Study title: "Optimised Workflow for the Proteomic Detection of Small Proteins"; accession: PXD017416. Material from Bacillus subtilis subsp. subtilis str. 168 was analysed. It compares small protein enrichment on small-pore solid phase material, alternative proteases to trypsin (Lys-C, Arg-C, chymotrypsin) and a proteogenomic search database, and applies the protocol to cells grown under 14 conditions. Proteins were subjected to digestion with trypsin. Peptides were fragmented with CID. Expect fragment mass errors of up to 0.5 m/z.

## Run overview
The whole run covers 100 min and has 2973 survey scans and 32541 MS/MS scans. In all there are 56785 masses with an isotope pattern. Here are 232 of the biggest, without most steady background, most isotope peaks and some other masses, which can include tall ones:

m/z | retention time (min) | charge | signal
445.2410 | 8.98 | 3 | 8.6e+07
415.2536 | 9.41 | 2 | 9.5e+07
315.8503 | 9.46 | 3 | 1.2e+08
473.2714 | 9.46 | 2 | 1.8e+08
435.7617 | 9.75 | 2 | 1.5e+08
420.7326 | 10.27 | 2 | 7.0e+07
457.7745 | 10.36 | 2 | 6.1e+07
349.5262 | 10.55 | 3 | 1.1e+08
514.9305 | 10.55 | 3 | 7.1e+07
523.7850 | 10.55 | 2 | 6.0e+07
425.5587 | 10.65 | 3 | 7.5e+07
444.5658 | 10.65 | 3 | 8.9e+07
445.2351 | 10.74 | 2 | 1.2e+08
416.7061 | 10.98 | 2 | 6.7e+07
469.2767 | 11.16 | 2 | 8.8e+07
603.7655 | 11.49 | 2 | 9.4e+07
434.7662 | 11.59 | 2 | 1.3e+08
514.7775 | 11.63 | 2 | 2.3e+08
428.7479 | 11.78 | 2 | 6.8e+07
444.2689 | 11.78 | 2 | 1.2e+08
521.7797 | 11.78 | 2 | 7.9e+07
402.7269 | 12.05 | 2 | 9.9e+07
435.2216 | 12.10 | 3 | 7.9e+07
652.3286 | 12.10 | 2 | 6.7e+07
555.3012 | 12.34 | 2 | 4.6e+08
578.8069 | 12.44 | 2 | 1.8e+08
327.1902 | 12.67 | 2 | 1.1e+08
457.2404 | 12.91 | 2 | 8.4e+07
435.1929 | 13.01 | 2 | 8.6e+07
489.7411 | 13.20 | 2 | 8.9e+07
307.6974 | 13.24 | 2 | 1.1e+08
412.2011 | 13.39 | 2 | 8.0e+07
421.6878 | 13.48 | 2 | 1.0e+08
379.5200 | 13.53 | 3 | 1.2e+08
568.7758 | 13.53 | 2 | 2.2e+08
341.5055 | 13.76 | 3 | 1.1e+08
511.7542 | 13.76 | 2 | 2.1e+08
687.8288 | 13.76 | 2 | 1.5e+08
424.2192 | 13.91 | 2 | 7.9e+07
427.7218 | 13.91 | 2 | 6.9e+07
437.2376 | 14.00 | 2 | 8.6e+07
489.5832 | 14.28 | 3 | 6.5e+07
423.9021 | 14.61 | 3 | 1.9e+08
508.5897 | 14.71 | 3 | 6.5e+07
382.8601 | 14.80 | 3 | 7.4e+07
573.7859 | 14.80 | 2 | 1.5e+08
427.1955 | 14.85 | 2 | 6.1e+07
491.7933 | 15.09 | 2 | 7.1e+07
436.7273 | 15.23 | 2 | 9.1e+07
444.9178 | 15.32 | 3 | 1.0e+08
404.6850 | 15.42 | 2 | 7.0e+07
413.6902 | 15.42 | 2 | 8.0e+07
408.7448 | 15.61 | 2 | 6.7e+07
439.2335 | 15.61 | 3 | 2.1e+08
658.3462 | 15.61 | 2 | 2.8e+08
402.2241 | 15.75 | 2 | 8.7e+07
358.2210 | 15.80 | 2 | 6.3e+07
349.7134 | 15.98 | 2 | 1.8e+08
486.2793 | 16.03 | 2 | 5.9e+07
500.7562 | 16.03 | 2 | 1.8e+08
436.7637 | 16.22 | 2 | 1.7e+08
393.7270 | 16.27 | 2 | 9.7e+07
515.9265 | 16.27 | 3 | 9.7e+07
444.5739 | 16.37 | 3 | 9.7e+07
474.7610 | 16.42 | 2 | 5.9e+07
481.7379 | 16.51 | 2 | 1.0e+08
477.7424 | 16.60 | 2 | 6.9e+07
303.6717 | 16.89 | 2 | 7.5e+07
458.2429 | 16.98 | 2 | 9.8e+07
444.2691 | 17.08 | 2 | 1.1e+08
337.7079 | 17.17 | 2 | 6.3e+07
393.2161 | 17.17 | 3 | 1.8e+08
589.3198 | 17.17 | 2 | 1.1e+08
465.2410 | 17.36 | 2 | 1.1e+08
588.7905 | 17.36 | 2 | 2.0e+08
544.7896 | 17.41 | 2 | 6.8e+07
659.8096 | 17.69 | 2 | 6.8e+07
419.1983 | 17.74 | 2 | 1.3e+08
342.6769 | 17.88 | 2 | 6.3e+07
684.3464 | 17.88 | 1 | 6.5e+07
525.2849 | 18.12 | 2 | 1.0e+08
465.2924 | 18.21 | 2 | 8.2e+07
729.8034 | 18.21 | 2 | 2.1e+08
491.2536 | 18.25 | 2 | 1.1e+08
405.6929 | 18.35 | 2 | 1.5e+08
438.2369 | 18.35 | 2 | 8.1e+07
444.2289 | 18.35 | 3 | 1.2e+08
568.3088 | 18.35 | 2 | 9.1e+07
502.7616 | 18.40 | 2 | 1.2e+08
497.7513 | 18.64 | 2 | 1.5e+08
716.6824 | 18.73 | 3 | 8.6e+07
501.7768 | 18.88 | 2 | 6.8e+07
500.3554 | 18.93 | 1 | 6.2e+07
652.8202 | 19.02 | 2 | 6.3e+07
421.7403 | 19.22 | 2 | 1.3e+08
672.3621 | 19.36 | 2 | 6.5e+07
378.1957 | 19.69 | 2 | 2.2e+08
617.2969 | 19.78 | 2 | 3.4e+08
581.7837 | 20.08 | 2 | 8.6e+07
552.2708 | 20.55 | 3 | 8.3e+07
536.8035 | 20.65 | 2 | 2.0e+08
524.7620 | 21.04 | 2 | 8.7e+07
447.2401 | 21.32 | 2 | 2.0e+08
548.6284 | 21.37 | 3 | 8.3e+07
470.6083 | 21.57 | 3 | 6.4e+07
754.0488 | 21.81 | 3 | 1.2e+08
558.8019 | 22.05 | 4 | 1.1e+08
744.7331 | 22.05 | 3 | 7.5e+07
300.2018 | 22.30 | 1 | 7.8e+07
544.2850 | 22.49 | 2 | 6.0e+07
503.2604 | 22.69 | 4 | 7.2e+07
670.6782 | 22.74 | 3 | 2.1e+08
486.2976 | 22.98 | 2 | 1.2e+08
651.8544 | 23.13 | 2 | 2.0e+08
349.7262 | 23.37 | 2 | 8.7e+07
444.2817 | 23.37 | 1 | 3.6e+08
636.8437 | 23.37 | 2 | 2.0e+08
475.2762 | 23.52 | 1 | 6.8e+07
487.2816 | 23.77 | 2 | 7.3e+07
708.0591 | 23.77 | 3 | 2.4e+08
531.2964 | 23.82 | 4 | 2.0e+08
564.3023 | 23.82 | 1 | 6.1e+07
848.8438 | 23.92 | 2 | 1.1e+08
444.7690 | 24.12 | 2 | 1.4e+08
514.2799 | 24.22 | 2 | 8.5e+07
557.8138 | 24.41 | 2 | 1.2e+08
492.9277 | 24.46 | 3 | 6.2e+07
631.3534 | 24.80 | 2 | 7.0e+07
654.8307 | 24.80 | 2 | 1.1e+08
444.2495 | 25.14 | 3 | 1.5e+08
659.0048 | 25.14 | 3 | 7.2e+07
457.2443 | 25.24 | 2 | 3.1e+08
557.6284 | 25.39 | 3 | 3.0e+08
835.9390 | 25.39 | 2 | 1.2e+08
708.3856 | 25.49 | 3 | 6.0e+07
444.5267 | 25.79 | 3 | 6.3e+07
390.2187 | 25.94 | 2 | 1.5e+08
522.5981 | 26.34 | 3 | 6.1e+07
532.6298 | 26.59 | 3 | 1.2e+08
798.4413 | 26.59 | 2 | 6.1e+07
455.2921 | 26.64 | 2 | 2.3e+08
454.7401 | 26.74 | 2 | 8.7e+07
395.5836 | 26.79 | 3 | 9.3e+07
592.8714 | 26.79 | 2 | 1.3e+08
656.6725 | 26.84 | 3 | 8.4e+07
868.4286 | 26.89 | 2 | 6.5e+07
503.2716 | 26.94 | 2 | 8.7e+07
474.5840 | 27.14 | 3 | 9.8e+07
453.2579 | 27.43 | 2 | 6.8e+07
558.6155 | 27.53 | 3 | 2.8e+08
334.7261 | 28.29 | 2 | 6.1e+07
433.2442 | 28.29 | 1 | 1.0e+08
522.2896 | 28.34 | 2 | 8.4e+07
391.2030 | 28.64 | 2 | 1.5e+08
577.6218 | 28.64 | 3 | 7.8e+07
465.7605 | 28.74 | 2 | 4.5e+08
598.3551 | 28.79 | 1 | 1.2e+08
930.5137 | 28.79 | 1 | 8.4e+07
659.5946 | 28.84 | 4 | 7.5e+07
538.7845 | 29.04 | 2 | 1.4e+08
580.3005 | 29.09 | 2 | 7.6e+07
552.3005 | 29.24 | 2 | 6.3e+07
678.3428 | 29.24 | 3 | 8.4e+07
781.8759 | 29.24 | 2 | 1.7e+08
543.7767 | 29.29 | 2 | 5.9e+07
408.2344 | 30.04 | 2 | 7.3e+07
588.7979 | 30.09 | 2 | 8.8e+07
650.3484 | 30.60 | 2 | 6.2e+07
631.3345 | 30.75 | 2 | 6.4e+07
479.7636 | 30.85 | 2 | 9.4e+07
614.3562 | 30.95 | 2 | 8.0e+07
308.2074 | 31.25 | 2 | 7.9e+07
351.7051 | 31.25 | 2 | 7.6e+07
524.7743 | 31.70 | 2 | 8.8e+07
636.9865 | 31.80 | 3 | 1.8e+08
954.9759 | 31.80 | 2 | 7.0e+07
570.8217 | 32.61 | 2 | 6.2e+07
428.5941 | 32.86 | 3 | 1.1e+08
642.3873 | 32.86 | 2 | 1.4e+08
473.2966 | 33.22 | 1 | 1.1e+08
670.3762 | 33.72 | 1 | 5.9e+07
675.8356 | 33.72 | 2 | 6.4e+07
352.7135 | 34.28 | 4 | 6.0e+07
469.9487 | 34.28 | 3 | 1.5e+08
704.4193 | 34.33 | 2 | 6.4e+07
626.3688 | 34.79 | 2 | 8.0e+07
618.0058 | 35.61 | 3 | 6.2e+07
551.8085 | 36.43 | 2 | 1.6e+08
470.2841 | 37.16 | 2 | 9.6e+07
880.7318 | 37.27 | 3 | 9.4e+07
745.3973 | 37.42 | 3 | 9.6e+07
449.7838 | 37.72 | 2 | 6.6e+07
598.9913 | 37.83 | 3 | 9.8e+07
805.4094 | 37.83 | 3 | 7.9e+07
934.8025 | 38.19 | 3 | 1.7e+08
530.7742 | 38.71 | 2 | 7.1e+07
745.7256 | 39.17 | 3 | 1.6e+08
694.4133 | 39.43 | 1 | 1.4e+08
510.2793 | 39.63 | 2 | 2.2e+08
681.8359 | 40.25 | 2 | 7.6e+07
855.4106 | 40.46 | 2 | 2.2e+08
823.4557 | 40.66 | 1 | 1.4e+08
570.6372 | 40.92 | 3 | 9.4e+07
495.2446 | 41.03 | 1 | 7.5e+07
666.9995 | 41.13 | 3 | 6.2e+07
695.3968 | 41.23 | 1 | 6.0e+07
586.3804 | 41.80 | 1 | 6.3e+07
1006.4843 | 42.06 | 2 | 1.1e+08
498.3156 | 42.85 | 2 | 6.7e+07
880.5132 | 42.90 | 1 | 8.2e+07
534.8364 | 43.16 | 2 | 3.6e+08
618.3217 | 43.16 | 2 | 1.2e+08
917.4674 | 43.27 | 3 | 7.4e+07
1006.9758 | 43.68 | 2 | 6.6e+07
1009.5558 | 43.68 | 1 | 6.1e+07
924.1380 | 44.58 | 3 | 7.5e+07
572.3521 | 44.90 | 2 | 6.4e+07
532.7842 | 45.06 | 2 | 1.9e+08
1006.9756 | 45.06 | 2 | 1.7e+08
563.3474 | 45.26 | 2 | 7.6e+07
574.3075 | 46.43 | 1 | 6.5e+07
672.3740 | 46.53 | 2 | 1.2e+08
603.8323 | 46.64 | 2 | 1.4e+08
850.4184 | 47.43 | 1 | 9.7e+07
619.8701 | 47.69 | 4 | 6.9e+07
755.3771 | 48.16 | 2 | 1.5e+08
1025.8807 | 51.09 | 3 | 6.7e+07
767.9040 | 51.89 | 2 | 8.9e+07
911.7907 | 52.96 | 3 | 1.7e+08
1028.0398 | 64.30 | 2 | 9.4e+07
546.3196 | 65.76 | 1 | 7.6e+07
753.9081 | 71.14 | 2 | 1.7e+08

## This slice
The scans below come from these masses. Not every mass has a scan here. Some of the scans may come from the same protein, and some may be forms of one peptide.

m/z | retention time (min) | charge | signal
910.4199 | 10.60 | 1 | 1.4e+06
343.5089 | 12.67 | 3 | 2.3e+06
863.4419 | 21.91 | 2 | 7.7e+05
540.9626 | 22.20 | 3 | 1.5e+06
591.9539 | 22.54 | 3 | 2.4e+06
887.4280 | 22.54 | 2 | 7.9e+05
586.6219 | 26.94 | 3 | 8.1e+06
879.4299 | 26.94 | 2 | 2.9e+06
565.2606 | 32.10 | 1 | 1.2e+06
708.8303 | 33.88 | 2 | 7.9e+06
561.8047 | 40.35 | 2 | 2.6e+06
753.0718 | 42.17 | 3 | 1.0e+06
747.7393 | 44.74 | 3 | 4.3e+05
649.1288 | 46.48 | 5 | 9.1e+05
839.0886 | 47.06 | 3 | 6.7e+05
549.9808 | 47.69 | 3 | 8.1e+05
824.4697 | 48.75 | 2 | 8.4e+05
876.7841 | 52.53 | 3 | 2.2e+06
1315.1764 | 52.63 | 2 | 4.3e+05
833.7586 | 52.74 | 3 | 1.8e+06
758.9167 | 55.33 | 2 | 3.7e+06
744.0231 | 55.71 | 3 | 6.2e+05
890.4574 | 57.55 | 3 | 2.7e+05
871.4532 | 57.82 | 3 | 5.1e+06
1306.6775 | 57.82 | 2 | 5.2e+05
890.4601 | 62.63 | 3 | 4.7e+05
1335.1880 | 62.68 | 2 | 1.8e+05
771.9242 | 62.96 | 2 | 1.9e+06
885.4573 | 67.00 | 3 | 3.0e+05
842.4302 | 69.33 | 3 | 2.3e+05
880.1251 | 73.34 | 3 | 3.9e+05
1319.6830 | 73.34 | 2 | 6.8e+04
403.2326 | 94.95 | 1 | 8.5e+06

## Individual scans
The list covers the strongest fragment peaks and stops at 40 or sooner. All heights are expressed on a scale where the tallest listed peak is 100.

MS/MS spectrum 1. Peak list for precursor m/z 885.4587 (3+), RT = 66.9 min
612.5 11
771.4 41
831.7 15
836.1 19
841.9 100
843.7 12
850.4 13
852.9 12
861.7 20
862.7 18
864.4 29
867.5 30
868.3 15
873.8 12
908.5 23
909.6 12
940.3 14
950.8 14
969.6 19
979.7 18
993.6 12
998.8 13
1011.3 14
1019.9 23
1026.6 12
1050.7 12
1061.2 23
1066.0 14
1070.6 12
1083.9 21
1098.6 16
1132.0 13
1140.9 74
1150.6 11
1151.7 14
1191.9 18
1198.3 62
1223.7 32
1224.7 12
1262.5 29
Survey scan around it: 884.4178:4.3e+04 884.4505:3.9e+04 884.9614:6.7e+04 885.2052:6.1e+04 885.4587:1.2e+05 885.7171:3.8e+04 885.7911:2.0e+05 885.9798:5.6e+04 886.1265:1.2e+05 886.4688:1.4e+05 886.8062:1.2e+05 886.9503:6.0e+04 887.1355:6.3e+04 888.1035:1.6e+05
Best candidate: (+26)-VFVNM(ox)FGRETPVELEFTQIDKL [moderate, 80%]
Protein: Transcription termination/antitermination protein NusG (nusG, Q06795), if the peptide is right
Fragment annotation: {"b10²⁺": 612.5, "y14²⁺ or b14²⁺": 831.7, "b21³⁺": 841.9, "y7": 864.4, "b16²⁺": 969.6, "y8 or b8": 993.6, "b17²⁺": 1019.9, "b18²⁺": 1083.9, "b19²⁺": 1140.9, "y20²⁺": 1191.9, "b20²⁺": 1198.3, "b10": 1223.7, "b10 iso1": 1224.7, "b21²⁺": 1262.5}

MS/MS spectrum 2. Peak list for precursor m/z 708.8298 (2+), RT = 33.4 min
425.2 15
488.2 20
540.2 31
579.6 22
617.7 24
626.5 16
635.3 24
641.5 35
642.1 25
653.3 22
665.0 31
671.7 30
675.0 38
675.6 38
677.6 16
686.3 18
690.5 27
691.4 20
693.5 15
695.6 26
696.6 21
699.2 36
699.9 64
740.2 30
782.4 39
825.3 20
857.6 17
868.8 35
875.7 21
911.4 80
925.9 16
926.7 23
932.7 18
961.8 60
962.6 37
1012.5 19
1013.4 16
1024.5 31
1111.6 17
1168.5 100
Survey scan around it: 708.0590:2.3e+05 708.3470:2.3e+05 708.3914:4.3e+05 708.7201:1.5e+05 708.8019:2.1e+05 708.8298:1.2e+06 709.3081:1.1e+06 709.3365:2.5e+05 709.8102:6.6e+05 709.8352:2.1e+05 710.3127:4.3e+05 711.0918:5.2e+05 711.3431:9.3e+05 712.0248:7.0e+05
Best candidate: FTGSIEEIDYDK [very strong, 99%]
Protein: Transcription termination/antitermination protein NusG (nusG, Q06795)
Fragment annotation: {"y3": 425.2, "b5-H2O": 488.2, "y4": 540.2, "y11-H2O²⁺": 626.5, "b6 or y11²⁺": 635.3, "y5": 653.3, "p-H2O²⁺": 699.9, "y6": 782.4, "y7": 911.4, "y8": 1024.5, "y9": 1111.6, "y10": 1168.5}

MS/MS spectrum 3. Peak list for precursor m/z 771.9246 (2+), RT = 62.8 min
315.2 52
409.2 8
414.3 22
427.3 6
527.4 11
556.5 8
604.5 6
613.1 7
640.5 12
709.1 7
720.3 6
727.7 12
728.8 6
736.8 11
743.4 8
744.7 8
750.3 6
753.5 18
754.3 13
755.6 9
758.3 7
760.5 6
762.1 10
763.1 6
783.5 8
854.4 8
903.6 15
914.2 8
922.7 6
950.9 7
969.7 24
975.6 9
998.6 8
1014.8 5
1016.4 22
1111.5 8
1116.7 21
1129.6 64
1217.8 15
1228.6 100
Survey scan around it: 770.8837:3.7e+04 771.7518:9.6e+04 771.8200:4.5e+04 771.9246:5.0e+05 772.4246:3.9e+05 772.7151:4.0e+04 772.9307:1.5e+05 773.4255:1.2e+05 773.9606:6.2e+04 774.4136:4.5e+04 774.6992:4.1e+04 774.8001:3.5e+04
Best candidate: (+26)-EGLTFDDVLLVPAK [strong, 85%]
Protein: Inosine-5'-monophosphate dehydrogenase (guaB, P21879)
Fragment annotation: {"y3": 315.2, "b4-H2O": 409.2, "y4": 414.3, "b4": 427.3, "y5": 527.4, "b5-H2O": 556.5, "y6": 640.5, "y8": 854.4, "b8": 903.6, "y9": 969.7, "b9-H2O": 998.6, "b9": 1016.4, "b10-H2O": 1111.5, "y10": 1116.7, "b10": 1129.6, "y11": 1217.8, "b11": 1228.6}

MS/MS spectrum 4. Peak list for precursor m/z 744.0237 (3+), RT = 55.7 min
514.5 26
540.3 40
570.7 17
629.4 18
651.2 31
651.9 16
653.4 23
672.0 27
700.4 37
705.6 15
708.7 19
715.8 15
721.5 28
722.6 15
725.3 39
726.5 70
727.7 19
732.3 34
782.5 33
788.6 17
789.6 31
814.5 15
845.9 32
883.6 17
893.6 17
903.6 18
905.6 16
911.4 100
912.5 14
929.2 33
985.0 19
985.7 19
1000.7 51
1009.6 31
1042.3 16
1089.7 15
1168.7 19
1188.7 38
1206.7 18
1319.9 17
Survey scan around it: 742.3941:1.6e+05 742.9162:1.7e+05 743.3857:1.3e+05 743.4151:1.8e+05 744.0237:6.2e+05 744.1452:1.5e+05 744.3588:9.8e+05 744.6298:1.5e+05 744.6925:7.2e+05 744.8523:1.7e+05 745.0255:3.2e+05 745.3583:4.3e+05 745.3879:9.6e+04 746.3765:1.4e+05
Against scan 2, the neutral mass is about 813.40 Da heavier. The peaks in common include that scan's y4, y5, y6, y7 and y10.
Best candidate: VIDGPFANFTGSIEEIDYDK [very strong, 99%]
Protein: Transcription termination/antitermination protein NusG (nusG, Q06795)
Fragment annotation: {"y4": 540.3, "b6": 629.4, "y5": 653.4, "b7": 700.4, "y12²⁺": 708.7, "b14²⁺": 725.3, "y6": 782.5, "b15²⁺": 789.6, "b8": 814.5, "b16²⁺": 845.9, "b17²⁺": 903.6, "y7": 911.4, "y7 iso1": 912.5, "b18²⁺": 985.0, "y18²⁺": 1009.6, "y10": 1168.7, "b12-H2O": 1188.7, "b12": 1206.7}

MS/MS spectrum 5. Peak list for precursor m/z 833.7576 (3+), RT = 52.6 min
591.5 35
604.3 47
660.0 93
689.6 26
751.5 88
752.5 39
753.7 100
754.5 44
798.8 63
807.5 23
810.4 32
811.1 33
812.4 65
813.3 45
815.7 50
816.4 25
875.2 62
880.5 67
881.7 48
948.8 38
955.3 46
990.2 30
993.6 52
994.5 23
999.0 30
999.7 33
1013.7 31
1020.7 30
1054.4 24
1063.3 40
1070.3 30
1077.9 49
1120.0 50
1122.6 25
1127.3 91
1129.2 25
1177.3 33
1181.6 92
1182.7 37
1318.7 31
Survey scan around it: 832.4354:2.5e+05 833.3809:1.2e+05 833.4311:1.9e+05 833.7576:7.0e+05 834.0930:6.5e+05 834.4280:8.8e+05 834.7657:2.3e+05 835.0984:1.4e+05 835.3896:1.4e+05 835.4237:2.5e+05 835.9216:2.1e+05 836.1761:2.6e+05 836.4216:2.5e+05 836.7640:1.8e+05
Best candidate: VFVNMFGRETPVELEFTQIDK [very strong, 99%]
Protein: Transcription termination/antitermination protein NusG (nusG, Q06795)
Fragment annotation: {"b10²⁺": 591.5, "y5": 604.3, "y11²⁺": 660.0, "b12²⁺": 689.6, "y6": 751.5, "y6 iso1": 752.5, "b14²⁺": 810.4, "b15²⁺": 875.2, "y7": 880.5, "b16²⁺": 948.8, "y16²⁺": 955.3, "y8": 993.6, "y8 iso1": 994.5, "b17²⁺": 999.0, "y17²⁺": 1020.7, "b18-H2O²⁺ or b18-NH3²⁺": 1054.4, "b18²⁺": 1063.3, "y18²⁺": 1077.9, "b19²⁺": 1120.0, "y9": 1122.6, "y19²⁺": 1127.3, "b20²⁺": 1177.3, "b10": 1181.6, "b10 iso1": 1182.7, "y11": 1318.7}

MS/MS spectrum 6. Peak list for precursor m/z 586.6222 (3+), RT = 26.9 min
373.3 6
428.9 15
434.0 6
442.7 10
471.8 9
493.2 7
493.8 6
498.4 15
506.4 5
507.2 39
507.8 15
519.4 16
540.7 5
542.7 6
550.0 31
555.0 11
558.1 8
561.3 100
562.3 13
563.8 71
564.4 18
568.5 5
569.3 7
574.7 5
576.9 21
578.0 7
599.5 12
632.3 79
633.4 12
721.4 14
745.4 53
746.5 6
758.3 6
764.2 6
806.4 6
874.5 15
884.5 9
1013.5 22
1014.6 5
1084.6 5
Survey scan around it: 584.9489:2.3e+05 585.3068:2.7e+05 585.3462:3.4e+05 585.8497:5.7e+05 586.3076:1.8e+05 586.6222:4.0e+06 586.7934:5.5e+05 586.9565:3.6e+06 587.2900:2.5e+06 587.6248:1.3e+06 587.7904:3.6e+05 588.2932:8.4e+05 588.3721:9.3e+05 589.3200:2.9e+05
Best candidate: SQRVSYYEIAPEGMK [very strong, 99%]
Protein: Uncharacterized protein YdfG (ydfG, P96684)
Fragment annotation: {"y7²⁺": 373.3, "y8-H2O²⁺": 428.9, "b7²⁺": 442.7, "b8-H2O²⁺": 498.4, "b8²⁺": 507.2, "y9²⁺": 519.4, "b9-H2O²⁺": 555.0, "y5": 561.3, "y5 iso1": 562.3, "b9²⁺": 563.8, "b10²⁺": 599.5, "y6": 632.3, "y6 iso1": 633.4, "b6": 721.4, "y7": 745.4, "y7 iso1": 746.5, "b14²⁺": 806.4, "y8": 874.5, "b7": 884.5, "b8": 1013.5, "b8 iso1": 1014.6}

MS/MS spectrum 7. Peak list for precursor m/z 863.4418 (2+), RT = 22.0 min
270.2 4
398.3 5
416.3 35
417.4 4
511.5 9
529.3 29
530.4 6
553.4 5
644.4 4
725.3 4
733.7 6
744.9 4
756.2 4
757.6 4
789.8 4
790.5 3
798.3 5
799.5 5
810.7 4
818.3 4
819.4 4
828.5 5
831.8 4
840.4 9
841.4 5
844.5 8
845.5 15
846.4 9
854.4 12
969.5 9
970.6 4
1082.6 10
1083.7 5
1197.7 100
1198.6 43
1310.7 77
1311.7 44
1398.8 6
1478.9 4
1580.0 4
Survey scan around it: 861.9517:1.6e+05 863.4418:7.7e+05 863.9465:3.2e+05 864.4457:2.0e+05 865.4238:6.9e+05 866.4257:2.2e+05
Best candidate: GRNPQTGEEIDIPATK [very strong, 99%]
Protein: SPbeta prophage-derived DNA-binding protein HU 2 (hup2, P68573)
Fragment annotation: {"y4-H2O": 398.3, "y4": 416.3, "y4 iso1": 417.4, "y5-H2O": 511.5, "y5": 529.3, "y5 iso1": 530.4, "b5": 553.4, "y6": 644.4, "y7": 757.6, "b15²⁺": 790.5, "b8": 840.4, "b8 iso1": 841.4, "p-H2O²⁺": 854.4, "b9": 969.5, "b9 iso1": 970.6, "b10": 1082.6, "b10 iso1": 1083.7, "b11": 1197.7, "b11 iso1": 1198.6, "b12": 1310.7, "b12 iso1": 1311.7, "y13": 1398.8, "b14": 1478.9, "b15": 1580.0}

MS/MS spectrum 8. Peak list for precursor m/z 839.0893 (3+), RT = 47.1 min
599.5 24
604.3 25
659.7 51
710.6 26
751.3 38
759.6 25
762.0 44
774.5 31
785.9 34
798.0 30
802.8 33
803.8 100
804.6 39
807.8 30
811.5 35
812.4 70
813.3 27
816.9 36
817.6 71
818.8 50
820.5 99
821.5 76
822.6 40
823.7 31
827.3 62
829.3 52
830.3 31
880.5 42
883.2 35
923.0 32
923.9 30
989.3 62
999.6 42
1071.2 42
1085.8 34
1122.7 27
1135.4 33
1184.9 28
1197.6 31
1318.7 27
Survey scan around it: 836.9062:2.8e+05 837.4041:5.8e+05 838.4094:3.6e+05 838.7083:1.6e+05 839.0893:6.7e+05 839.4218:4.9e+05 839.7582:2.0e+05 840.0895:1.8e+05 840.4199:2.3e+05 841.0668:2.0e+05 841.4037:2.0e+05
Relative to scan 5, this peptide measures about 16.00 Da heavier. The peaks in common include scan 5's y5, y6, y7, y9, y11 and y11²⁺. Moved by the same mass, divided by the ion's charge: scan 5's b10 to 1197.6, b10²⁺ to 599.5, b15²⁺ to 883.2, b18²⁺ to 1071.2, b20²⁺ to 1184.9.
Best candidate: VFVNM(ox)FGRETPVELEFTQIDK [very strong, 99%]
Protein: Transcription termination/antitermination protein NusG (nusG, Q06795)
Fragment annotation: {"b10²⁺": 599.5, "y5": 604.3, "y11²⁺": 659.7, "y12²⁺": 710.6, "y6": 751.3, "b13²⁺": 762.0, "b7": 811.5, "y7": 880.5, "b15²⁺": 883.2, "b18²⁺": 1071.2, "y18²⁺": 1085.8, "y9": 1122.7, "y19²⁺": 1135.4, "b20²⁺": 1184.9, "b10": 1197.6, "y11": 1318.7}

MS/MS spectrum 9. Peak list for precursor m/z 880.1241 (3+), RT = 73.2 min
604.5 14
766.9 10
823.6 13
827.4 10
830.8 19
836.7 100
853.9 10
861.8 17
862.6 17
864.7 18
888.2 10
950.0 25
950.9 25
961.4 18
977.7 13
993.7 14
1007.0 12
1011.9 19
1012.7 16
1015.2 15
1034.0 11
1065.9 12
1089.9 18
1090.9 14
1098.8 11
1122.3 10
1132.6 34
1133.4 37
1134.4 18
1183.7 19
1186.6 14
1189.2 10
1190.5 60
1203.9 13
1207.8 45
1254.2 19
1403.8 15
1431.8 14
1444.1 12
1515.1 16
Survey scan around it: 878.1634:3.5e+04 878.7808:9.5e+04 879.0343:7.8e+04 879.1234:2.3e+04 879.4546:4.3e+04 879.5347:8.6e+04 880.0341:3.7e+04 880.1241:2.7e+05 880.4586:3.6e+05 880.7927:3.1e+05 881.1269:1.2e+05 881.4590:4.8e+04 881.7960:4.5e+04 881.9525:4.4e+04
Best candidate: (+26)-VFVNMFGRETPVELEFTQIDKL [weak, 60%]
Protein: Transcription termination/antitermination protein NusG (nusG, Q06795), if the peptide is right
Fragment annotation: {"b10²⁺": 604.5, "b13²⁺ or y13²⁺": 766.9, "b14²⁺": 823.6, "b21³⁺": 836.7, "y7": 864.7, "b15²⁺": 888.2, "b16²⁺": 961.4, "b8": 977.7, "y8": 993.7, "y17²⁺ or b17²⁺": 1011.9, "b19²⁺": 1132.6, "y20²⁺": 1183.7, "b20²⁺": 1190.5, "b10": 1207.8, "b21²⁺": 1254.2, "b12": 1403.8, "y12": 1431.8}

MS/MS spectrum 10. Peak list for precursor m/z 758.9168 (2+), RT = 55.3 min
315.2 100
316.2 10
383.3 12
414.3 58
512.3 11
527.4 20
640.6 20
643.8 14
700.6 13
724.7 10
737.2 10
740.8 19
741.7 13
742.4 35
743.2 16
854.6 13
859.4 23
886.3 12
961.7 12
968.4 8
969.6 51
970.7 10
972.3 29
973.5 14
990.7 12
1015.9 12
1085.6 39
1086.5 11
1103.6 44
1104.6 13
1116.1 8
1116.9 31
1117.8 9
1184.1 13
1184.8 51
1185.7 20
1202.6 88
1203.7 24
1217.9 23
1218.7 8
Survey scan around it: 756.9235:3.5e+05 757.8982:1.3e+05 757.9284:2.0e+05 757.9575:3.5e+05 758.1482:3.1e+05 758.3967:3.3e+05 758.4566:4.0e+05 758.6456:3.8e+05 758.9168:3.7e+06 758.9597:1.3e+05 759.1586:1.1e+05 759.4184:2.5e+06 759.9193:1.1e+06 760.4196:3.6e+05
Compared with scan 3, this peptide measures about 26.02 Da lighter. Recurring here: scan 3's y3, y4, y5, y8, y9 and y10. Shifted by that mass: that scan's b9 to 990.7, b10 to 1103.6, b11 to 1202.6.
Best candidate: EGLTFDDVLLVPAK [very strong, 99%]
Protein: Inosine-5'-monophosphate dehydrogenase (guaB, P21879)
Fragment annotation: {"y3": 315.2, "b4-H2O": 383.3, "y4": 414.3, "y5": 527.4, "y8": 854.6, "b8-H2O": 859.4, "y9": 969.6, "y9 iso1": 970.7, "b9": 990.7, "b10-H2O": 1085.6, "b10-H2O iso1": 1086.5, "b10": 1103.6, "b10 iso1": 1104.6, "y10": 1116.9, "y10 iso1": 1117.8, "b11-H2O": 1184.8, "b11-H2O iso1": 1185.7, "b11": 1202.6, "b11 iso1": 1203.7}

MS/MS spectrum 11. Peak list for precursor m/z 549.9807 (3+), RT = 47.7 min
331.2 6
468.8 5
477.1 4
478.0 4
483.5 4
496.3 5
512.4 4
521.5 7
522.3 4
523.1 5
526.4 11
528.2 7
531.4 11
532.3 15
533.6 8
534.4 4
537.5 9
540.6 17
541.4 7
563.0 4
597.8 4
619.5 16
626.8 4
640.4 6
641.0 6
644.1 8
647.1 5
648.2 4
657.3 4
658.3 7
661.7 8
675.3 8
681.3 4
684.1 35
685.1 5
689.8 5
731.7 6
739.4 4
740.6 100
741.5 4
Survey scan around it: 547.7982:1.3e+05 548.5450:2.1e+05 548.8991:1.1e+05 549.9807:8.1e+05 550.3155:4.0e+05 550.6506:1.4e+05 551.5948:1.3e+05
Best candidate: no peptide assigned

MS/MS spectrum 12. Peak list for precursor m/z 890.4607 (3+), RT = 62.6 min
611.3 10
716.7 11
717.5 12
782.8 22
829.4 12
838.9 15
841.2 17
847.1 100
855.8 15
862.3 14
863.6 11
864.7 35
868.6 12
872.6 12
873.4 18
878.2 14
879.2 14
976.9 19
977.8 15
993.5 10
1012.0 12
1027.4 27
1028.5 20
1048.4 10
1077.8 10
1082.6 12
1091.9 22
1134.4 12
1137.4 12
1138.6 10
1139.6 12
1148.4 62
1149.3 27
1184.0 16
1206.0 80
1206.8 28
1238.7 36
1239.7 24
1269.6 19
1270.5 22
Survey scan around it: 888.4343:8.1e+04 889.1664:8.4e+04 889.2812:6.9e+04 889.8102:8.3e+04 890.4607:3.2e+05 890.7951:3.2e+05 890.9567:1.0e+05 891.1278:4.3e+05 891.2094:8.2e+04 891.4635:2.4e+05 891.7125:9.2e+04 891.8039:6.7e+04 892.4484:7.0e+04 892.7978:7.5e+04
Best candidate: (cam)-VFVNMFGRETPVELEFTQIDKL [weak, 55%] or VFVNM(cam)FGRETPVELEFTQIDKL [very weak, 10%]
These differ only in where the modification sits.
Protein: Transcription termination/antitermination protein NusG (nusG, Q06795), if the peptide is right
Fragment annotation under the best match: {"y12²⁺": 716.7, "y6": 717.5, "b13²⁺": 782.8, "b14²⁺": 838.9, "b21³⁺": 847.1, "y7": 864.7, "b16²⁺": 976.9, "y8": 993.5, "y17²⁺": 1012.0, "b17²⁺": 1027.4, "b18-H2O²⁺": 1082.6, "b18²⁺": 1091.9, "y19²⁺": 1134.4, "b9": 1137.4, "b9 iso1": 1138.6, "b19²⁺": 1148.4, "y20²⁺": 1184.0, "b20²⁺": 1206.0, "b10": 1238.7, "b10 iso1": 1239.7, "b21²⁺": 1269.6}

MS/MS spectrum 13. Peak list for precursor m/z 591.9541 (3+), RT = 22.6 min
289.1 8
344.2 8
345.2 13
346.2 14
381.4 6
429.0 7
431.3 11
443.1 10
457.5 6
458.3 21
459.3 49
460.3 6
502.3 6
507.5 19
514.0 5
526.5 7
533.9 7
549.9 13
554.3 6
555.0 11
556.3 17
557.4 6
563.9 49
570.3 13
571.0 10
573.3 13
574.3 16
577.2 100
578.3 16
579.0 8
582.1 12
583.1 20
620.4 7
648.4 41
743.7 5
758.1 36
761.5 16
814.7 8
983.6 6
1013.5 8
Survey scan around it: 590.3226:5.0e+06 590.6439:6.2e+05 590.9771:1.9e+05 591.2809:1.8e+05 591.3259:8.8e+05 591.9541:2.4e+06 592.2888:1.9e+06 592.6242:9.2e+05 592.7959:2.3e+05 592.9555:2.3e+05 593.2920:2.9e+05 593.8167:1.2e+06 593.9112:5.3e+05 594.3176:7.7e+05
Relative to scan 6, the neutral mass is about 16.00 Da heavier. The peaks in common include scan 6's b7²⁺, b8, b8²⁺ and b9²⁺. Moved by the same mass, divided by the ion's charge: that scan's b14²⁺ to 814.7, y5 to 577.2, y6 to 648.4, y7 to 761.5, y7²⁺ to 381.4.
Best candidate: SQRVSYYEIAPEGM(ox)K [strong, 90%]
Protein: Uncharacterized protein YdfG (ydfG, P96684)
Fragment annotation: {"y5²⁺": 289.1, "a3": 344.2, "y7²⁺": 381.4, "b7²⁺": 443.1, "b8²⁺": 507.5, "b9-H2O²⁺": 555.0, "b9²⁺": 563.9, "y5": 577.2, "y5 iso1": 578.3, "y6": 648.4, "y7": 761.5, "b14²⁺": 814.7, "b8": 1013.5}

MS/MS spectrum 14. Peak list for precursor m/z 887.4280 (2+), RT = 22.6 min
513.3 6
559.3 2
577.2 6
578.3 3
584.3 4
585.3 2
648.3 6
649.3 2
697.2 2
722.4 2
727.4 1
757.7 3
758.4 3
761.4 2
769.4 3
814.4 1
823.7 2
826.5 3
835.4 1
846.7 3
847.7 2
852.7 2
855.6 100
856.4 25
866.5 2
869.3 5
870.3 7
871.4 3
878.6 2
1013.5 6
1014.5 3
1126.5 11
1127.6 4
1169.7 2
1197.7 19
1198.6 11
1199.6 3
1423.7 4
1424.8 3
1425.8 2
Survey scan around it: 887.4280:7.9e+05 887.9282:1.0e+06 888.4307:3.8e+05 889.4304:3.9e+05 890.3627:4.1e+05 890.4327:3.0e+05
The same neutral mass as scan 13, at another charge and at about the same time. Recurring here: that scan's b8, y5 and y6.
Best candidate: SQRVSYYEIAPEGM(ox)K [strong, 90%]
Protein: Uncharacterized protein YdfG (ydfG, P96684)
Fragment annotation: {"y5": 577.2, "y5 iso1": 578.3, "y6": 648.3, "y6 iso1": 649.3, "b7-H2O": 866.5, "p-H2O²⁺": 878.6, "b8": 1013.5, "b8 iso1": 1014.5, "b9": 1126.5, "b9 iso1": 1127.6, "b10": 1197.7, "b10 iso1": 1198.6, "b12": 1423.7, "b12 iso1": 1424.8}

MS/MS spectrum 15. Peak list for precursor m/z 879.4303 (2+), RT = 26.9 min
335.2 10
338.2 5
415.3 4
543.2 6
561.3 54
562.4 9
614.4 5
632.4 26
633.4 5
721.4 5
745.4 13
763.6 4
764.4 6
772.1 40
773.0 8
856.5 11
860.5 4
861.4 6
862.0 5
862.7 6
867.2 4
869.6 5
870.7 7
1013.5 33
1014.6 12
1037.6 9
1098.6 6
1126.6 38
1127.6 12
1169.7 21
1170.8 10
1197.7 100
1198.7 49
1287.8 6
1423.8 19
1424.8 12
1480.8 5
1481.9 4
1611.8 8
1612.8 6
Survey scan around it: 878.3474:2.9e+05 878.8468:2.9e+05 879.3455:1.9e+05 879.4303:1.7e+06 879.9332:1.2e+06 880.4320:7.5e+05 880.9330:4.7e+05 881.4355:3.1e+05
Same neutral mass as scan 6, in a different charge state and at about the same time. Shared peaks include that scan's b6, b8, y5, y6 and y7.
Best candidate: SQRVSYYEIAPEGMK [very strong, 99%]
Protein: Uncharacterized protein YdfG (ydfG, P96684)
Fragment annotation: {"y3": 335.2, "y5-H2O": 543.2, "y5": 561.3, "y5 iso1": 562.4, "y6-H2O": 614.4, "y6": 632.4, "y6 iso1": 633.4, "b6": 721.4, "y7": 745.4, "y13²⁺": 772.1, "y8-H2O or a7": 856.5, "p-H2O²⁺": 870.7, "b8": 1013.5, "b8 iso1": 1014.6, "y9": 1037.6, "a9": 1098.6, "b9": 1126.6, "b9 iso1": 1127.6, "a10": 1169.7, "b10": 1197.7, "b10 iso1": 1198.7, "y11": 1287.8, "b12": 1423.8, "b12 iso1": 1424.8, "b13": 1480.8, "b13 iso1": 1481.9, "b14": 1611.8, "b14 iso1": 1612.8}

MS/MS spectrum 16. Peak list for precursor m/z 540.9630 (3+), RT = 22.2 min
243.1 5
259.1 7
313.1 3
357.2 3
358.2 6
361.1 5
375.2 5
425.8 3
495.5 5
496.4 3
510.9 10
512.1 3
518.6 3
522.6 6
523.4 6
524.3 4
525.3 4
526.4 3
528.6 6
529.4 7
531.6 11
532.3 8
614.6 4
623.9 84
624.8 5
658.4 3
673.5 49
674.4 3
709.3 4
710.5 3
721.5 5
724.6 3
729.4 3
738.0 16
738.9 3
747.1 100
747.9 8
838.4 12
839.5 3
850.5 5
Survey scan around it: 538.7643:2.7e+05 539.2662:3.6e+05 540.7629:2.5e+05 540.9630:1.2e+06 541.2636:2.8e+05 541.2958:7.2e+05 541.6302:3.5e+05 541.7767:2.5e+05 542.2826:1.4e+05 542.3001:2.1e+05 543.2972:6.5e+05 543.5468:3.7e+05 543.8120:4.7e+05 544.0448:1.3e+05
Best candidate: KFVPEGIEGRTPYK [very strong, 99%]
Protein: Inosine-5'-monophosphate dehydrogenase (guaB, P21879)
Fragment annotation: {"b3": 375.2, "y7²⁺": 425.8, "y9²⁺": 510.9, "y11²⁺": 623.9, "b6": 658.4, "y12²⁺": 673.5, "y6": 721.5, "b13²⁺ or y13-H2O²⁺": 738.0, "y13²⁺": 747.1, "y7": 850.5}

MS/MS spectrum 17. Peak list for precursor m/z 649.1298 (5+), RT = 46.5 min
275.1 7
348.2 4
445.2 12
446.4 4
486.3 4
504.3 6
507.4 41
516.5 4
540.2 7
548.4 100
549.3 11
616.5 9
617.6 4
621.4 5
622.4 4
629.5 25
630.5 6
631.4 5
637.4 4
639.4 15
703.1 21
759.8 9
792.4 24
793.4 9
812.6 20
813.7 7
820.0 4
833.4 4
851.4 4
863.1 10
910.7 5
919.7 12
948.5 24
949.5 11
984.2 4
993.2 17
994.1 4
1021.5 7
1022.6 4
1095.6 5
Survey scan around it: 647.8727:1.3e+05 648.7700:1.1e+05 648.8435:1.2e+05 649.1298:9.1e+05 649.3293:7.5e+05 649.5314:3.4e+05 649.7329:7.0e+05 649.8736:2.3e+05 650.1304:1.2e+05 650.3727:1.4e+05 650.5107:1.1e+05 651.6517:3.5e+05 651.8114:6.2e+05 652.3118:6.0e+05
Best candidate: RSERGVITNPFFLTPDHQVFDAEHLMGK [strong, 90%]
Protein: Inosine-5'-monophosphate dehydrogenase (guaB, P21879)
Fragment annotation: {"b9²⁺": 507.4, "b11²⁺": 629.5, "b12²⁺": 703.1, "b13²⁺": 759.8, "y14²⁺": 812.6, "y15²⁺": 863.1, "y16²⁺": 919.7, "y17²⁺": 993.2}

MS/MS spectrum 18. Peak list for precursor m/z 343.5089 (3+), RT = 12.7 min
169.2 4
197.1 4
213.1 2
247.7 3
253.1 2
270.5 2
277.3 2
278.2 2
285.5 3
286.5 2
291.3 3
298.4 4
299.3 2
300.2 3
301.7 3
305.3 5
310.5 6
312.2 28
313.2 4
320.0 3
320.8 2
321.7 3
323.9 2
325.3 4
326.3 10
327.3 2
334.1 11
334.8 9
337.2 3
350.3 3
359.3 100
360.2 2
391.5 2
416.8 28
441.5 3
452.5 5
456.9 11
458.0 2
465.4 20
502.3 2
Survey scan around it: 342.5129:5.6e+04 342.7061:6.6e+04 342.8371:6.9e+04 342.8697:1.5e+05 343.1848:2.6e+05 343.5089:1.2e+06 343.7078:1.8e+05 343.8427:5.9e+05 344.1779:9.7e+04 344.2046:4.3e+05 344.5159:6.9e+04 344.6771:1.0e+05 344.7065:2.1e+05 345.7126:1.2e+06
Best candidate: VPDELYHR [moderate, 80%]
Protein: Uncharacterized protein YdfG (ydfG, P96684), if the peptide is right
Fragment annotation: {"a2": 169.2, "b2": 197.1, "y2 or b3": 312.2, "y5²⁺ or b6²⁺": 359.3, "y6²⁺": 416.8, "y7²⁺": 465.4}

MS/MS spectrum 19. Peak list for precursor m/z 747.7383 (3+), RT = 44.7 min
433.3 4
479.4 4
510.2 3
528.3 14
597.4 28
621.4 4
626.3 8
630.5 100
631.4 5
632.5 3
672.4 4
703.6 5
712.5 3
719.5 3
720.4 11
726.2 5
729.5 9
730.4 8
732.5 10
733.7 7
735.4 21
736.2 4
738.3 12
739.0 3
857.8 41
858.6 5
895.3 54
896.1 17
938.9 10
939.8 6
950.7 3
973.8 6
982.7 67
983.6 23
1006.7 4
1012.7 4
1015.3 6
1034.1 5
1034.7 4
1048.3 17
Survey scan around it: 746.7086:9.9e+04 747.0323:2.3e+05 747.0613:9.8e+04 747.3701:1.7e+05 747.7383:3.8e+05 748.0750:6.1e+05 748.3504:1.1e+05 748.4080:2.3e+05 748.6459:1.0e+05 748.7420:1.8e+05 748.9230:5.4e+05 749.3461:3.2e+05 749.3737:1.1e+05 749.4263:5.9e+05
Best candidate: LVGIITNRDLRFISDYSMK [strong, 90%]
Protein: Inosine-5'-monophosphate dehydrogenase (guaB, P21879)
Fragment annotation: {"y4": 528.3, "b6": 597.4, "y10²⁺": 630.5, "b15²⁺": 857.8, "b16²⁺": 938.9, "b9 or b17²⁺": 982.7, "y17²⁺": 1015.3, "b18²⁺": 1048.3}

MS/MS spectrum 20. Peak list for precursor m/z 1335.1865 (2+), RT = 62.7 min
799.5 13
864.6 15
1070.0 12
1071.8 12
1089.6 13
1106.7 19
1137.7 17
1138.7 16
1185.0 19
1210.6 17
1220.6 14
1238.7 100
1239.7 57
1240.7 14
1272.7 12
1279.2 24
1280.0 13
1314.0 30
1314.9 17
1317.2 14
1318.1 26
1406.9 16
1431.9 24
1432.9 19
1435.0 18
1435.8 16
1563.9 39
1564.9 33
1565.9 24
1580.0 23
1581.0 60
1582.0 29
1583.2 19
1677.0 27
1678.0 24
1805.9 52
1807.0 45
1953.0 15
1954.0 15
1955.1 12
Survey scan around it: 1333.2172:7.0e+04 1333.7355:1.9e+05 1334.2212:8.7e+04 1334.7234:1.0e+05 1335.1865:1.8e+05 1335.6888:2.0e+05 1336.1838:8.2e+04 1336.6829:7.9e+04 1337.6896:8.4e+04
Best candidate: VFVNM(cam)FGRETPVELEFTQIDKL [very weak, 15%] or (cam)-VFVNMFGRETPVELEFTQIDKL [very weak, 10%] or VFVNMFGRE(cam)TPVELEFTQIDKL [very weak, 10%]
These differ only in where the modification sits.
Protein: Transcription termination/antitermination protein NusG (nusG, Q06795), if the peptide is right
Fragment annotation under the best match: {"y7": 864.6, "y9": 1106.7, "b9": 1137.7, "b9 iso1": 1138.7, "b10-H2O": 1220.6, "b10": 1238.7, "b10 iso1": 1239.7, "a12": 1406.9, "y12": 1431.9, "y12 iso1": 1432.9, "b12": 1435.0, "b12 iso1": 1435.8, "b13": 1563.9, "b13 iso1": 1564.9, "b14": 1677.0, "b14 iso1": 1678.0, "b15": 1805.9, "b15 iso1": 1807.0, "b16": 1953.0, "b16 iso1": 1954.0}

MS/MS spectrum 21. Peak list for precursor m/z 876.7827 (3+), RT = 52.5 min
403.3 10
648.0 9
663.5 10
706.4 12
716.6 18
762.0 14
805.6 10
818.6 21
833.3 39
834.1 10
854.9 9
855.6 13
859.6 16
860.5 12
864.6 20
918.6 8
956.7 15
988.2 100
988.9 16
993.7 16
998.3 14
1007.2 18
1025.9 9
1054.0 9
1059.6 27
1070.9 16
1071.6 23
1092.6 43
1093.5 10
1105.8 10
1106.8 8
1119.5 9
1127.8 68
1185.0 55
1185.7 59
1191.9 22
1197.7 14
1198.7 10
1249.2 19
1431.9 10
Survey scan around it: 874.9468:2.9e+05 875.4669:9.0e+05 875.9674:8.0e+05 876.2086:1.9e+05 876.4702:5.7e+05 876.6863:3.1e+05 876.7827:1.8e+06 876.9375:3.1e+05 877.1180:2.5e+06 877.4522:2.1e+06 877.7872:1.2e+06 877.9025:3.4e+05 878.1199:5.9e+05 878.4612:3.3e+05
Against scan 8, the neutral mass is about 113.08 Da heavier. The peaks in common include scan 8's b10, b18²⁺ and b20²⁺. Moved by the same mass, divided by the ion's charge: scan 8's b13²⁺ to 818.6 (b14²⁺ here), y6 to 864.6 (y7 here), y7 to 993.7 (y8 here), y11 to 1431.9 (y12 here), y11²⁺ to 716.6 (y12²⁺ here).
Best candidate: VFVNM(ox)FGRETPVELEFTQIDKL [very strong, 99%]
Protein: Transcription termination/antitermination protein NusG (nusG, Q06795)
Fragment annotation: {"b11²⁺": 648.0, "y12²⁺": 716.6, "b13²⁺ or y19³⁺": 762.0, "b14²⁺": 818.6, "b21³⁺": 833.3, "y7": 864.6, "b16²⁺": 956.7, "y8": 993.7, "b17-H2O²⁺": 998.3, "b17²⁺": 1007.2, "b18²⁺": 1070.9, "b19²⁺": 1127.8, "b20²⁺": 1185.0, "y20²⁺": 1191.9, "b10": 1197.7, "b10 iso1": 1198.7, "b21²⁺": 1249.2, "y12": 1431.9}

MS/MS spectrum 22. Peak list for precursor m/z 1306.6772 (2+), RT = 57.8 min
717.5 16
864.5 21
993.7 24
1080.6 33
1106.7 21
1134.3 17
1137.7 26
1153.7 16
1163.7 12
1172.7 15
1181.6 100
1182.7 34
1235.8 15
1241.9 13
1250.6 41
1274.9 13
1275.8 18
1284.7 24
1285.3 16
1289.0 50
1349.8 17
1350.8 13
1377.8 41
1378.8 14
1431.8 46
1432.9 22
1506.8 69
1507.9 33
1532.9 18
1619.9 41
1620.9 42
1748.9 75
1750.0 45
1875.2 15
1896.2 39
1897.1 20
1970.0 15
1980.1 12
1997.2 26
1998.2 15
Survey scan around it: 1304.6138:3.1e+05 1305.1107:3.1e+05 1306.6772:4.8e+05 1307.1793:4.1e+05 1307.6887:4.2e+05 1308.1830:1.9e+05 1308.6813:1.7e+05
Compared with scan 21, the neutral mass is about 15.99 Da lighter. The peaks in common include scan 21's y7, y8 and y12. Shifted by that mass: scan 21's b10 to 1181.6.
Best candidate: VFVNMFGRETPVELEFTQIDKL [strong, 90%]
Protein: Transcription termination/antitermination protein NusG (nusG, Q06795)
Fragment annotation: {"y6": 717.5, "y7": 864.5, "y8": 993.7, "b9": 1080.6, "y9": 1106.7, "y19²⁺": 1134.3, "a10": 1153.7, "b10-H2O": 1163.7, "b10": 1181.6, "b10 iso1": 1182.7, "y10": 1235.8, "a12": 1349.8, "b12": 1377.8, "b12 iso1": 1378.8, "y12": 1431.8, "y12 iso1": 1432.9, "b13": 1506.8, "b13 iso1": 1507.9, "y13": 1532.9, "b14": 1619.9, "b14 iso1": 1620.9, "b15": 1748.9, "b15 iso1": 1750.0, "y16": 1875.2, "b16": 1896.2, "b16 iso1": 1897.1, "b17-NH3": 1980.1, "b17": 1997.2, "b17 iso1": 1998.2}

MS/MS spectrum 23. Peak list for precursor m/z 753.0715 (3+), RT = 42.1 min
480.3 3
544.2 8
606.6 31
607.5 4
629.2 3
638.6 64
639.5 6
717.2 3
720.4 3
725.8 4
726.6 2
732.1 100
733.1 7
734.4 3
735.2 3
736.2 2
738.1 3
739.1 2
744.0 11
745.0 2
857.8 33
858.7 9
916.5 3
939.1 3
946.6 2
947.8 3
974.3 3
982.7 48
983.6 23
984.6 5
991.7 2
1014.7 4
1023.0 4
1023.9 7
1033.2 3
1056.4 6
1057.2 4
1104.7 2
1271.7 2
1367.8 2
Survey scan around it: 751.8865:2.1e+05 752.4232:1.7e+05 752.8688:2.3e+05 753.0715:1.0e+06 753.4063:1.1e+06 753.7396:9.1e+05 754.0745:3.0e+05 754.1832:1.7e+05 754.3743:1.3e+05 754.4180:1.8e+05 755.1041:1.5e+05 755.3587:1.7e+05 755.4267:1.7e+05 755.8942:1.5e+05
Relative to scan 19, the neutral mass is about 16.00 Da heavier. The peaks in common include scan 19's b15²⁺ and b16²⁺. Shifted by that mass, divided by the ion's charge: that scan's y4 to 544.2, y10²⁺ to 638.6, y17²⁺ to 1023.0.
Best candidate: LVGIITNRDLRFISDYSM(ox)K [moderate, 80%]
Protein: Inosine-5'-monophosphate dehydrogenase (guaB, P21879), if the peptide is right
Fragment annotation: {"y4": 544.2, "y10²⁺": 638.6, "b15²⁺": 857.8, "b16²⁺": 939.1, "b17²⁺ or b9": 982.7, "y17²⁺": 1023.0}

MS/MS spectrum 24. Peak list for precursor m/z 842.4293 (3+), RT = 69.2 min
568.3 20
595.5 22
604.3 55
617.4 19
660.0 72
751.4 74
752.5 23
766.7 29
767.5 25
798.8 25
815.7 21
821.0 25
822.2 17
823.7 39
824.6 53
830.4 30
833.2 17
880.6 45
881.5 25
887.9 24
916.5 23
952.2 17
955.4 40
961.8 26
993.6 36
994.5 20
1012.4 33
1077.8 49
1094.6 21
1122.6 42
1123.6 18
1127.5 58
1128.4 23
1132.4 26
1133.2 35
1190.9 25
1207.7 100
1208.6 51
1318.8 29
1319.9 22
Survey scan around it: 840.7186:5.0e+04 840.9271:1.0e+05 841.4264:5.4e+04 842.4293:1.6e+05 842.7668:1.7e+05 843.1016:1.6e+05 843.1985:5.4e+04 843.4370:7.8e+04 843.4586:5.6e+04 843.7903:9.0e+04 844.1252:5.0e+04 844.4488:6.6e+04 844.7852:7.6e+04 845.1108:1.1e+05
Relative to scan 5, the neutral mass is about 26.02 Da heavier. Shared peaks include scan 5's y7, y8, y9, y11, y11²⁺, y16²⁺, y18²⁺ and y19²⁺. Shifted by that mass, divided by the ion's charge: that scan's b10 to 1207.7, b14²⁺ to 823.7, b15²⁺ to 887.9, b16²⁺ to 961.8, b17²⁺ to 1012.4.
Best candidate: (+26)-VFVNMFGRETPVELEFTQIDK [moderate, 70%]
Protein: Transcription termination/antitermination protein NusG (nusG, Q06795), if the peptide is right
Fragment annotation: {"b10-H2O²⁺": 595.5, "y5 or b10²⁺": 604.3, "b5": 617.4, "y11²⁺": 660.0, "y6": 751.4, "y6 iso1": 752.5, "b13²⁺ or y13-NH3²⁺": 766.7, "b14²⁺": 823.7, "y7": 880.6, "b15²⁺": 887.9, "y16²⁺": 955.4, "b16²⁺": 961.8, "y8": 993.6, "y8 iso1": 994.5, "b17²⁺": 1012.4, "y18²⁺": 1077.8, "y9": 1122.6, "y9 iso1": 1123.6, "y19²⁺": 1127.5, "b19²⁺": 1132.4, "b10": 1207.7, "b10 iso1": 1208.6, "y11": 1318.8, "y11 iso1": 1319.9}

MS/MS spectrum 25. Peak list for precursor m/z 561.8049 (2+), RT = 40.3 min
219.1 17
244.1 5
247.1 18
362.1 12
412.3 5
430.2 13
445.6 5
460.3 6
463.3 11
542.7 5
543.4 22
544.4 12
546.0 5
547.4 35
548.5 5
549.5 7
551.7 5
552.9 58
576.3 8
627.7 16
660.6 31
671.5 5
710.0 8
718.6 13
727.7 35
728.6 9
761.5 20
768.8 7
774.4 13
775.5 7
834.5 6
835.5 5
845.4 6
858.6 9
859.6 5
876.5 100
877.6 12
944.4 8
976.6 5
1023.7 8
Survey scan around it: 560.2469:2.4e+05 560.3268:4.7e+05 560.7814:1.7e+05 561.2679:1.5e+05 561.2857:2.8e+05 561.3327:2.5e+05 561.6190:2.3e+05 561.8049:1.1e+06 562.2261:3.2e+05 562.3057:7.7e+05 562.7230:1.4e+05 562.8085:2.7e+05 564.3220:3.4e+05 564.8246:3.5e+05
Best candidate: VFDTISEALK [very strong, 99%]
Protein: SPbeta prophage-derived DNA-binding protein HU 2 (hup2, P68573)
Fragment annotation: {"a2": 219.1, "b2": 247.1, "b3": 362.1, "y4": 460.3, "b4": 463.3, "y5": 547.4, "y5 iso1": 548.5, "p-H2O²⁺": 552.9, "b5": 576.3, "y6": 660.6, "y7": 761.5, "b7-H2O": 774.4, "b7-H2O iso1": 775.5, "b8-H2O": 845.4, "y8-H2O": 858.6, "y8-H2O iso1": 859.6, "y8": 876.5, "y8 iso1": 877.6, "b9": 976.6, "y9": 1023.7}

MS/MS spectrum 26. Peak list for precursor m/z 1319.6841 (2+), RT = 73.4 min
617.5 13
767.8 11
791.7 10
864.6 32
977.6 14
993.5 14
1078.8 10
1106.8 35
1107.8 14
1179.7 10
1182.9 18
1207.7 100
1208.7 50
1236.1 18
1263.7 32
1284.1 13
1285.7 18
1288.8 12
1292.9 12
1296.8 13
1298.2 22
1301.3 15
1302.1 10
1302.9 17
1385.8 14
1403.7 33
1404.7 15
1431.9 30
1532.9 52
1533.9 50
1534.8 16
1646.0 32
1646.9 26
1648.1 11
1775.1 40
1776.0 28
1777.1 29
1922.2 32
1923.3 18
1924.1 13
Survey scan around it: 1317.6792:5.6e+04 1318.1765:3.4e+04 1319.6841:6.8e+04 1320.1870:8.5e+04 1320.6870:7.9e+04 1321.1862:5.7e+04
Best candidate: (+26)-VFVNMFGRETPVELEFTQIDKL [very weak, 35%]
Protein: Transcription termination/antitermination protein NusG (nusG, Q06795), if the peptide is right
Fragment annotation: {"b5": 617.5, "y7": 864.6, "b8": 977.6, "y8": 993.5, "a9": 1078.8, "y9 or b9": 1106.8, "a10": 1179.7, "b10": 1207.7, "b10 iso1": 1208.7, "y10": 1236.1, "b12-H2O": 1385.8, "b12": 1403.7, "b12 iso1": 1404.7, "y12": 1431.9, "y13 or b13": 1532.9, "b14": 1646.0, "b14 iso1": 1646.9, "b15": 1775.1, "b15 iso1": 1776.0, "b16": 1922.2, "b16 iso1": 1923.3}

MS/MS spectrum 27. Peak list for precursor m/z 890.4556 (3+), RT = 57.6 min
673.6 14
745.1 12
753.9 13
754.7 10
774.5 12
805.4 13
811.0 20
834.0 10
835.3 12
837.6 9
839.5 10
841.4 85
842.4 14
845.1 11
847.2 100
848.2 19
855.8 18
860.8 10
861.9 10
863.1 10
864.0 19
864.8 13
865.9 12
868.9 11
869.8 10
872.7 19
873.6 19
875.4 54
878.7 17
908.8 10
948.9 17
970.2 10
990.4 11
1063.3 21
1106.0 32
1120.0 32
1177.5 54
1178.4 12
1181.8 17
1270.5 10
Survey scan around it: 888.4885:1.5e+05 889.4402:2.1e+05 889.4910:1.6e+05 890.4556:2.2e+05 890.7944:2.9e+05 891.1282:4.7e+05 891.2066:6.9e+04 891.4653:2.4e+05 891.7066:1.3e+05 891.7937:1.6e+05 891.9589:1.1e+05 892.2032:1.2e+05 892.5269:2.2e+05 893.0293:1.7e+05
Best candidate: VFVNMFGRETPVELEFTQID(cam)KL [very weak, 20%] or VFVNMFGRETPVELEFTQIDK(cam)L [very weak, 15%]
These differ only in where the modification sits.
Protein: Transcription termination/antitermination protein NusG (nusG, Q06795), if the peptide is right
Fragment annotation under the best match: {"y5": 673.6, "y12²⁺ or b13-H2O²⁺": 745.1, "y6": 774.5, "b21³⁺": 847.2, "b15²⁺": 875.4, "b16²⁺": 948.9, "b17-H2O²⁺": 990.4, "b18²⁺": 1063.3, "y18²⁺": 1106.0, "b19²⁺": 1120.0, "b10": 1181.8}

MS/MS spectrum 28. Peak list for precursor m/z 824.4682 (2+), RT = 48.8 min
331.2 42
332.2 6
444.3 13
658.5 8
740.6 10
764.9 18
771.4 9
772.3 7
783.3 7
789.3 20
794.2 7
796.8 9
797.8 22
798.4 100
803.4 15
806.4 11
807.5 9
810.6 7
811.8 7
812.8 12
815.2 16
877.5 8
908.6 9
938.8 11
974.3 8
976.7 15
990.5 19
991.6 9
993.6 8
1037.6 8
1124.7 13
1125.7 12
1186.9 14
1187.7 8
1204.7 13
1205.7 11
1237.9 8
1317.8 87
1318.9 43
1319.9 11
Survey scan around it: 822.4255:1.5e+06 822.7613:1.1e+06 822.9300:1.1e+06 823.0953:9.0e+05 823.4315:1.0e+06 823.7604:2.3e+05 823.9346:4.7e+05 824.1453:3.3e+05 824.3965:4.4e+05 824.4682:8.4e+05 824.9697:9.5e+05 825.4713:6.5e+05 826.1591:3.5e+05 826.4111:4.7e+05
Best candidate: (+26)-AALELSEHITLIPSK [weak, 45%]
Protein: Uncharacterized protein YdfG (ydfG, P96684), if the peptide is right
Fragment annotation: {"y3": 331.2, "y4": 444.3, "y6": 658.5, "y13²⁺ or b7": 740.6, "b8": 877.5, "y8": 908.6, "b9": 990.5, "b9 iso1": 991.6, "y9": 1037.6, "y10": 1124.7, "b11": 1204.7, "b11 iso1": 1205.7, "y11": 1237.9, "b12": 1317.8, "b12 iso1": 1318.9}

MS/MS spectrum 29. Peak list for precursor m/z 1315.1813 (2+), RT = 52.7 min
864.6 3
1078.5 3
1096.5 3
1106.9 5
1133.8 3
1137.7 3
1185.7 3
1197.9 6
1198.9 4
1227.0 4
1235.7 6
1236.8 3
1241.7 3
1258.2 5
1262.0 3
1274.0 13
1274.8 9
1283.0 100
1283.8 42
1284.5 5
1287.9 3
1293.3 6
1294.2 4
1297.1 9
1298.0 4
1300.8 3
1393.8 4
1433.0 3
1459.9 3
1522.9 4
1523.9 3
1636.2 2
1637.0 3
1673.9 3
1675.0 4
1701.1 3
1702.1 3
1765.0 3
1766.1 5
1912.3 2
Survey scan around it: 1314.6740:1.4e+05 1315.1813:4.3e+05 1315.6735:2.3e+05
Best candidate: VFVNM(ox)FGRETPVELEFTQIDKL with an M+1 precursor [strong, 85%]
Protein: Transcription termination/antitermination protein NusG (nusG, Q06795)
Fragment annotation: {"y7": 864.6, "b9-H2O": 1078.5, "b9": 1096.5, "y9": 1106.9, "b10": 1197.9, "b10 iso1": 1198.9, "y10": 1235.7, "y10 iso1": 1236.8, "b12": 1393.8, "b13": 1522.9, "b13 iso1": 1523.9, "b15": 1765.0, "b15 iso1": 1766.1}

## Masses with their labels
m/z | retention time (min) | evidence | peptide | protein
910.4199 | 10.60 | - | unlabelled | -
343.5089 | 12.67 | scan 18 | VPDELYHR (uncertain) | ydfG, if the peptide is right
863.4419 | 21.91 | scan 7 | GRNPQTGEEIDIPATK | hup2
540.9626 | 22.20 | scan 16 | KFVPEGIEGRTPYK | guaB
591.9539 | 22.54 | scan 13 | SQRVSYYEIAPEGM(ox)K | ydfG
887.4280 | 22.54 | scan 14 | SQRVSYYEIAPEGM(ox)K | ydfG
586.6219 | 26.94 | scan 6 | SQRVSYYEIAPEGMK | ydfG
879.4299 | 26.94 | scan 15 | SQRVSYYEIAPEGMK | ydfG
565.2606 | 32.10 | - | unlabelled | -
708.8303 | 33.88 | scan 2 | FTGSIEEIDYDK | nusG
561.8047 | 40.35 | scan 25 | VFDTISEALK | hup2
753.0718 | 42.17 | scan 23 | LVGIITNRDLRFISDYSM(ox)K (uncertain) | guaB, if the peptide is right
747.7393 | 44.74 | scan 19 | LVGIITNRDLRFISDYSMK | guaB
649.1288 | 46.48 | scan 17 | RSERGVITNPFFLTPDHQVFDAEHLMGK | guaB
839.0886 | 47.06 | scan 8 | VFVNM(ox)FGRETPVELEFTQIDK | nusG
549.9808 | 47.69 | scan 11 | unlabelled | -
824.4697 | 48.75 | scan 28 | (+26)-AALELSEHITLIPSK (only a guess) | ydfG, if the peptide is right
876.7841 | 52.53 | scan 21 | VFVNM(ox)FGRETPVELEFTQIDKL | nusG
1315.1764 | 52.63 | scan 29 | VFVNM(ox)FGRETPVELEFTQIDKL with an M+1 precursor | nusG
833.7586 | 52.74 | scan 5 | VFVNMFGRETPVELEFTQIDK | nusG
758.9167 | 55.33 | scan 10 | EGLTFDDVLLVPAK | guaB
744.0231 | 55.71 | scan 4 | VIDGPFANFTGSIEEIDYDK | nusG
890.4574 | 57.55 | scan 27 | VFVNMFGRETPVELEFTQID(cam)KL (only a guess) | nusG, if the peptide is right
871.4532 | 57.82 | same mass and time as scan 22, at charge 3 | VFVNMFGRETPVELEFTQIDKL | nusG
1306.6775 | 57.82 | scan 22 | VFVNMFGRETPVELEFTQIDKL | nusG
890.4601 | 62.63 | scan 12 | (cam)-VFVNMFGRETPVELEFTQIDKL (uncertain) | nusG, if the peptide is right
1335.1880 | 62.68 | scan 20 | VFVNM(cam)FGRETPVELEFTQIDKL (only a guess) | nusG, if the peptide is right
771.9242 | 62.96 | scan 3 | (+26)-EGLTFDDVLLVPAK | guaB
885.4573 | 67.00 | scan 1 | (+26)-VFVNM(ox)FGRETPVELEFTQIDKL (uncertain) | nusG, if the peptide is right
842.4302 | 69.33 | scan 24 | (+26)-VFVNMFGRETPVELEFTQIDK (uncertain) | nusG, if the peptide is right
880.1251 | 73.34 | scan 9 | (+26)-VFVNMFGRETPVELEFTQIDKL (uncertain) | nusG, if the peptide is right
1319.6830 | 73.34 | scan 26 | (+26)-VFVNMFGRETPVELEFTQIDKL (only a guess) | nusG, if the peptide is right
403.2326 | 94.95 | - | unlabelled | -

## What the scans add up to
- Scans 2, 4, 5, 8, 21, 22 and 29: 4 peptides of Transcription termination/antitermination protein NusG (nusG, Q06795). These scans cover residues 132-151 and 156-177 of its 177 residues. Scans 1, 9, 12, 20, 24, 26 and 27 may belong here too.
- Scans 3, 10, 16, 17 and 19: 4 peptides of Inosine-5'-monophosphate dehydrogenase (guaB, P21879). These scans cover residues 9-22, 90-117, 134-152 and 412-425 of its 488 residues. Scan 23 may belong here too.
- Scans 7 and 25: 2 peptides of SPbeta prophage-derived DNA-binding protein HU 2 (hup2, P68573). These scans cover residues 28-37 and 60-75 of its 92 residues.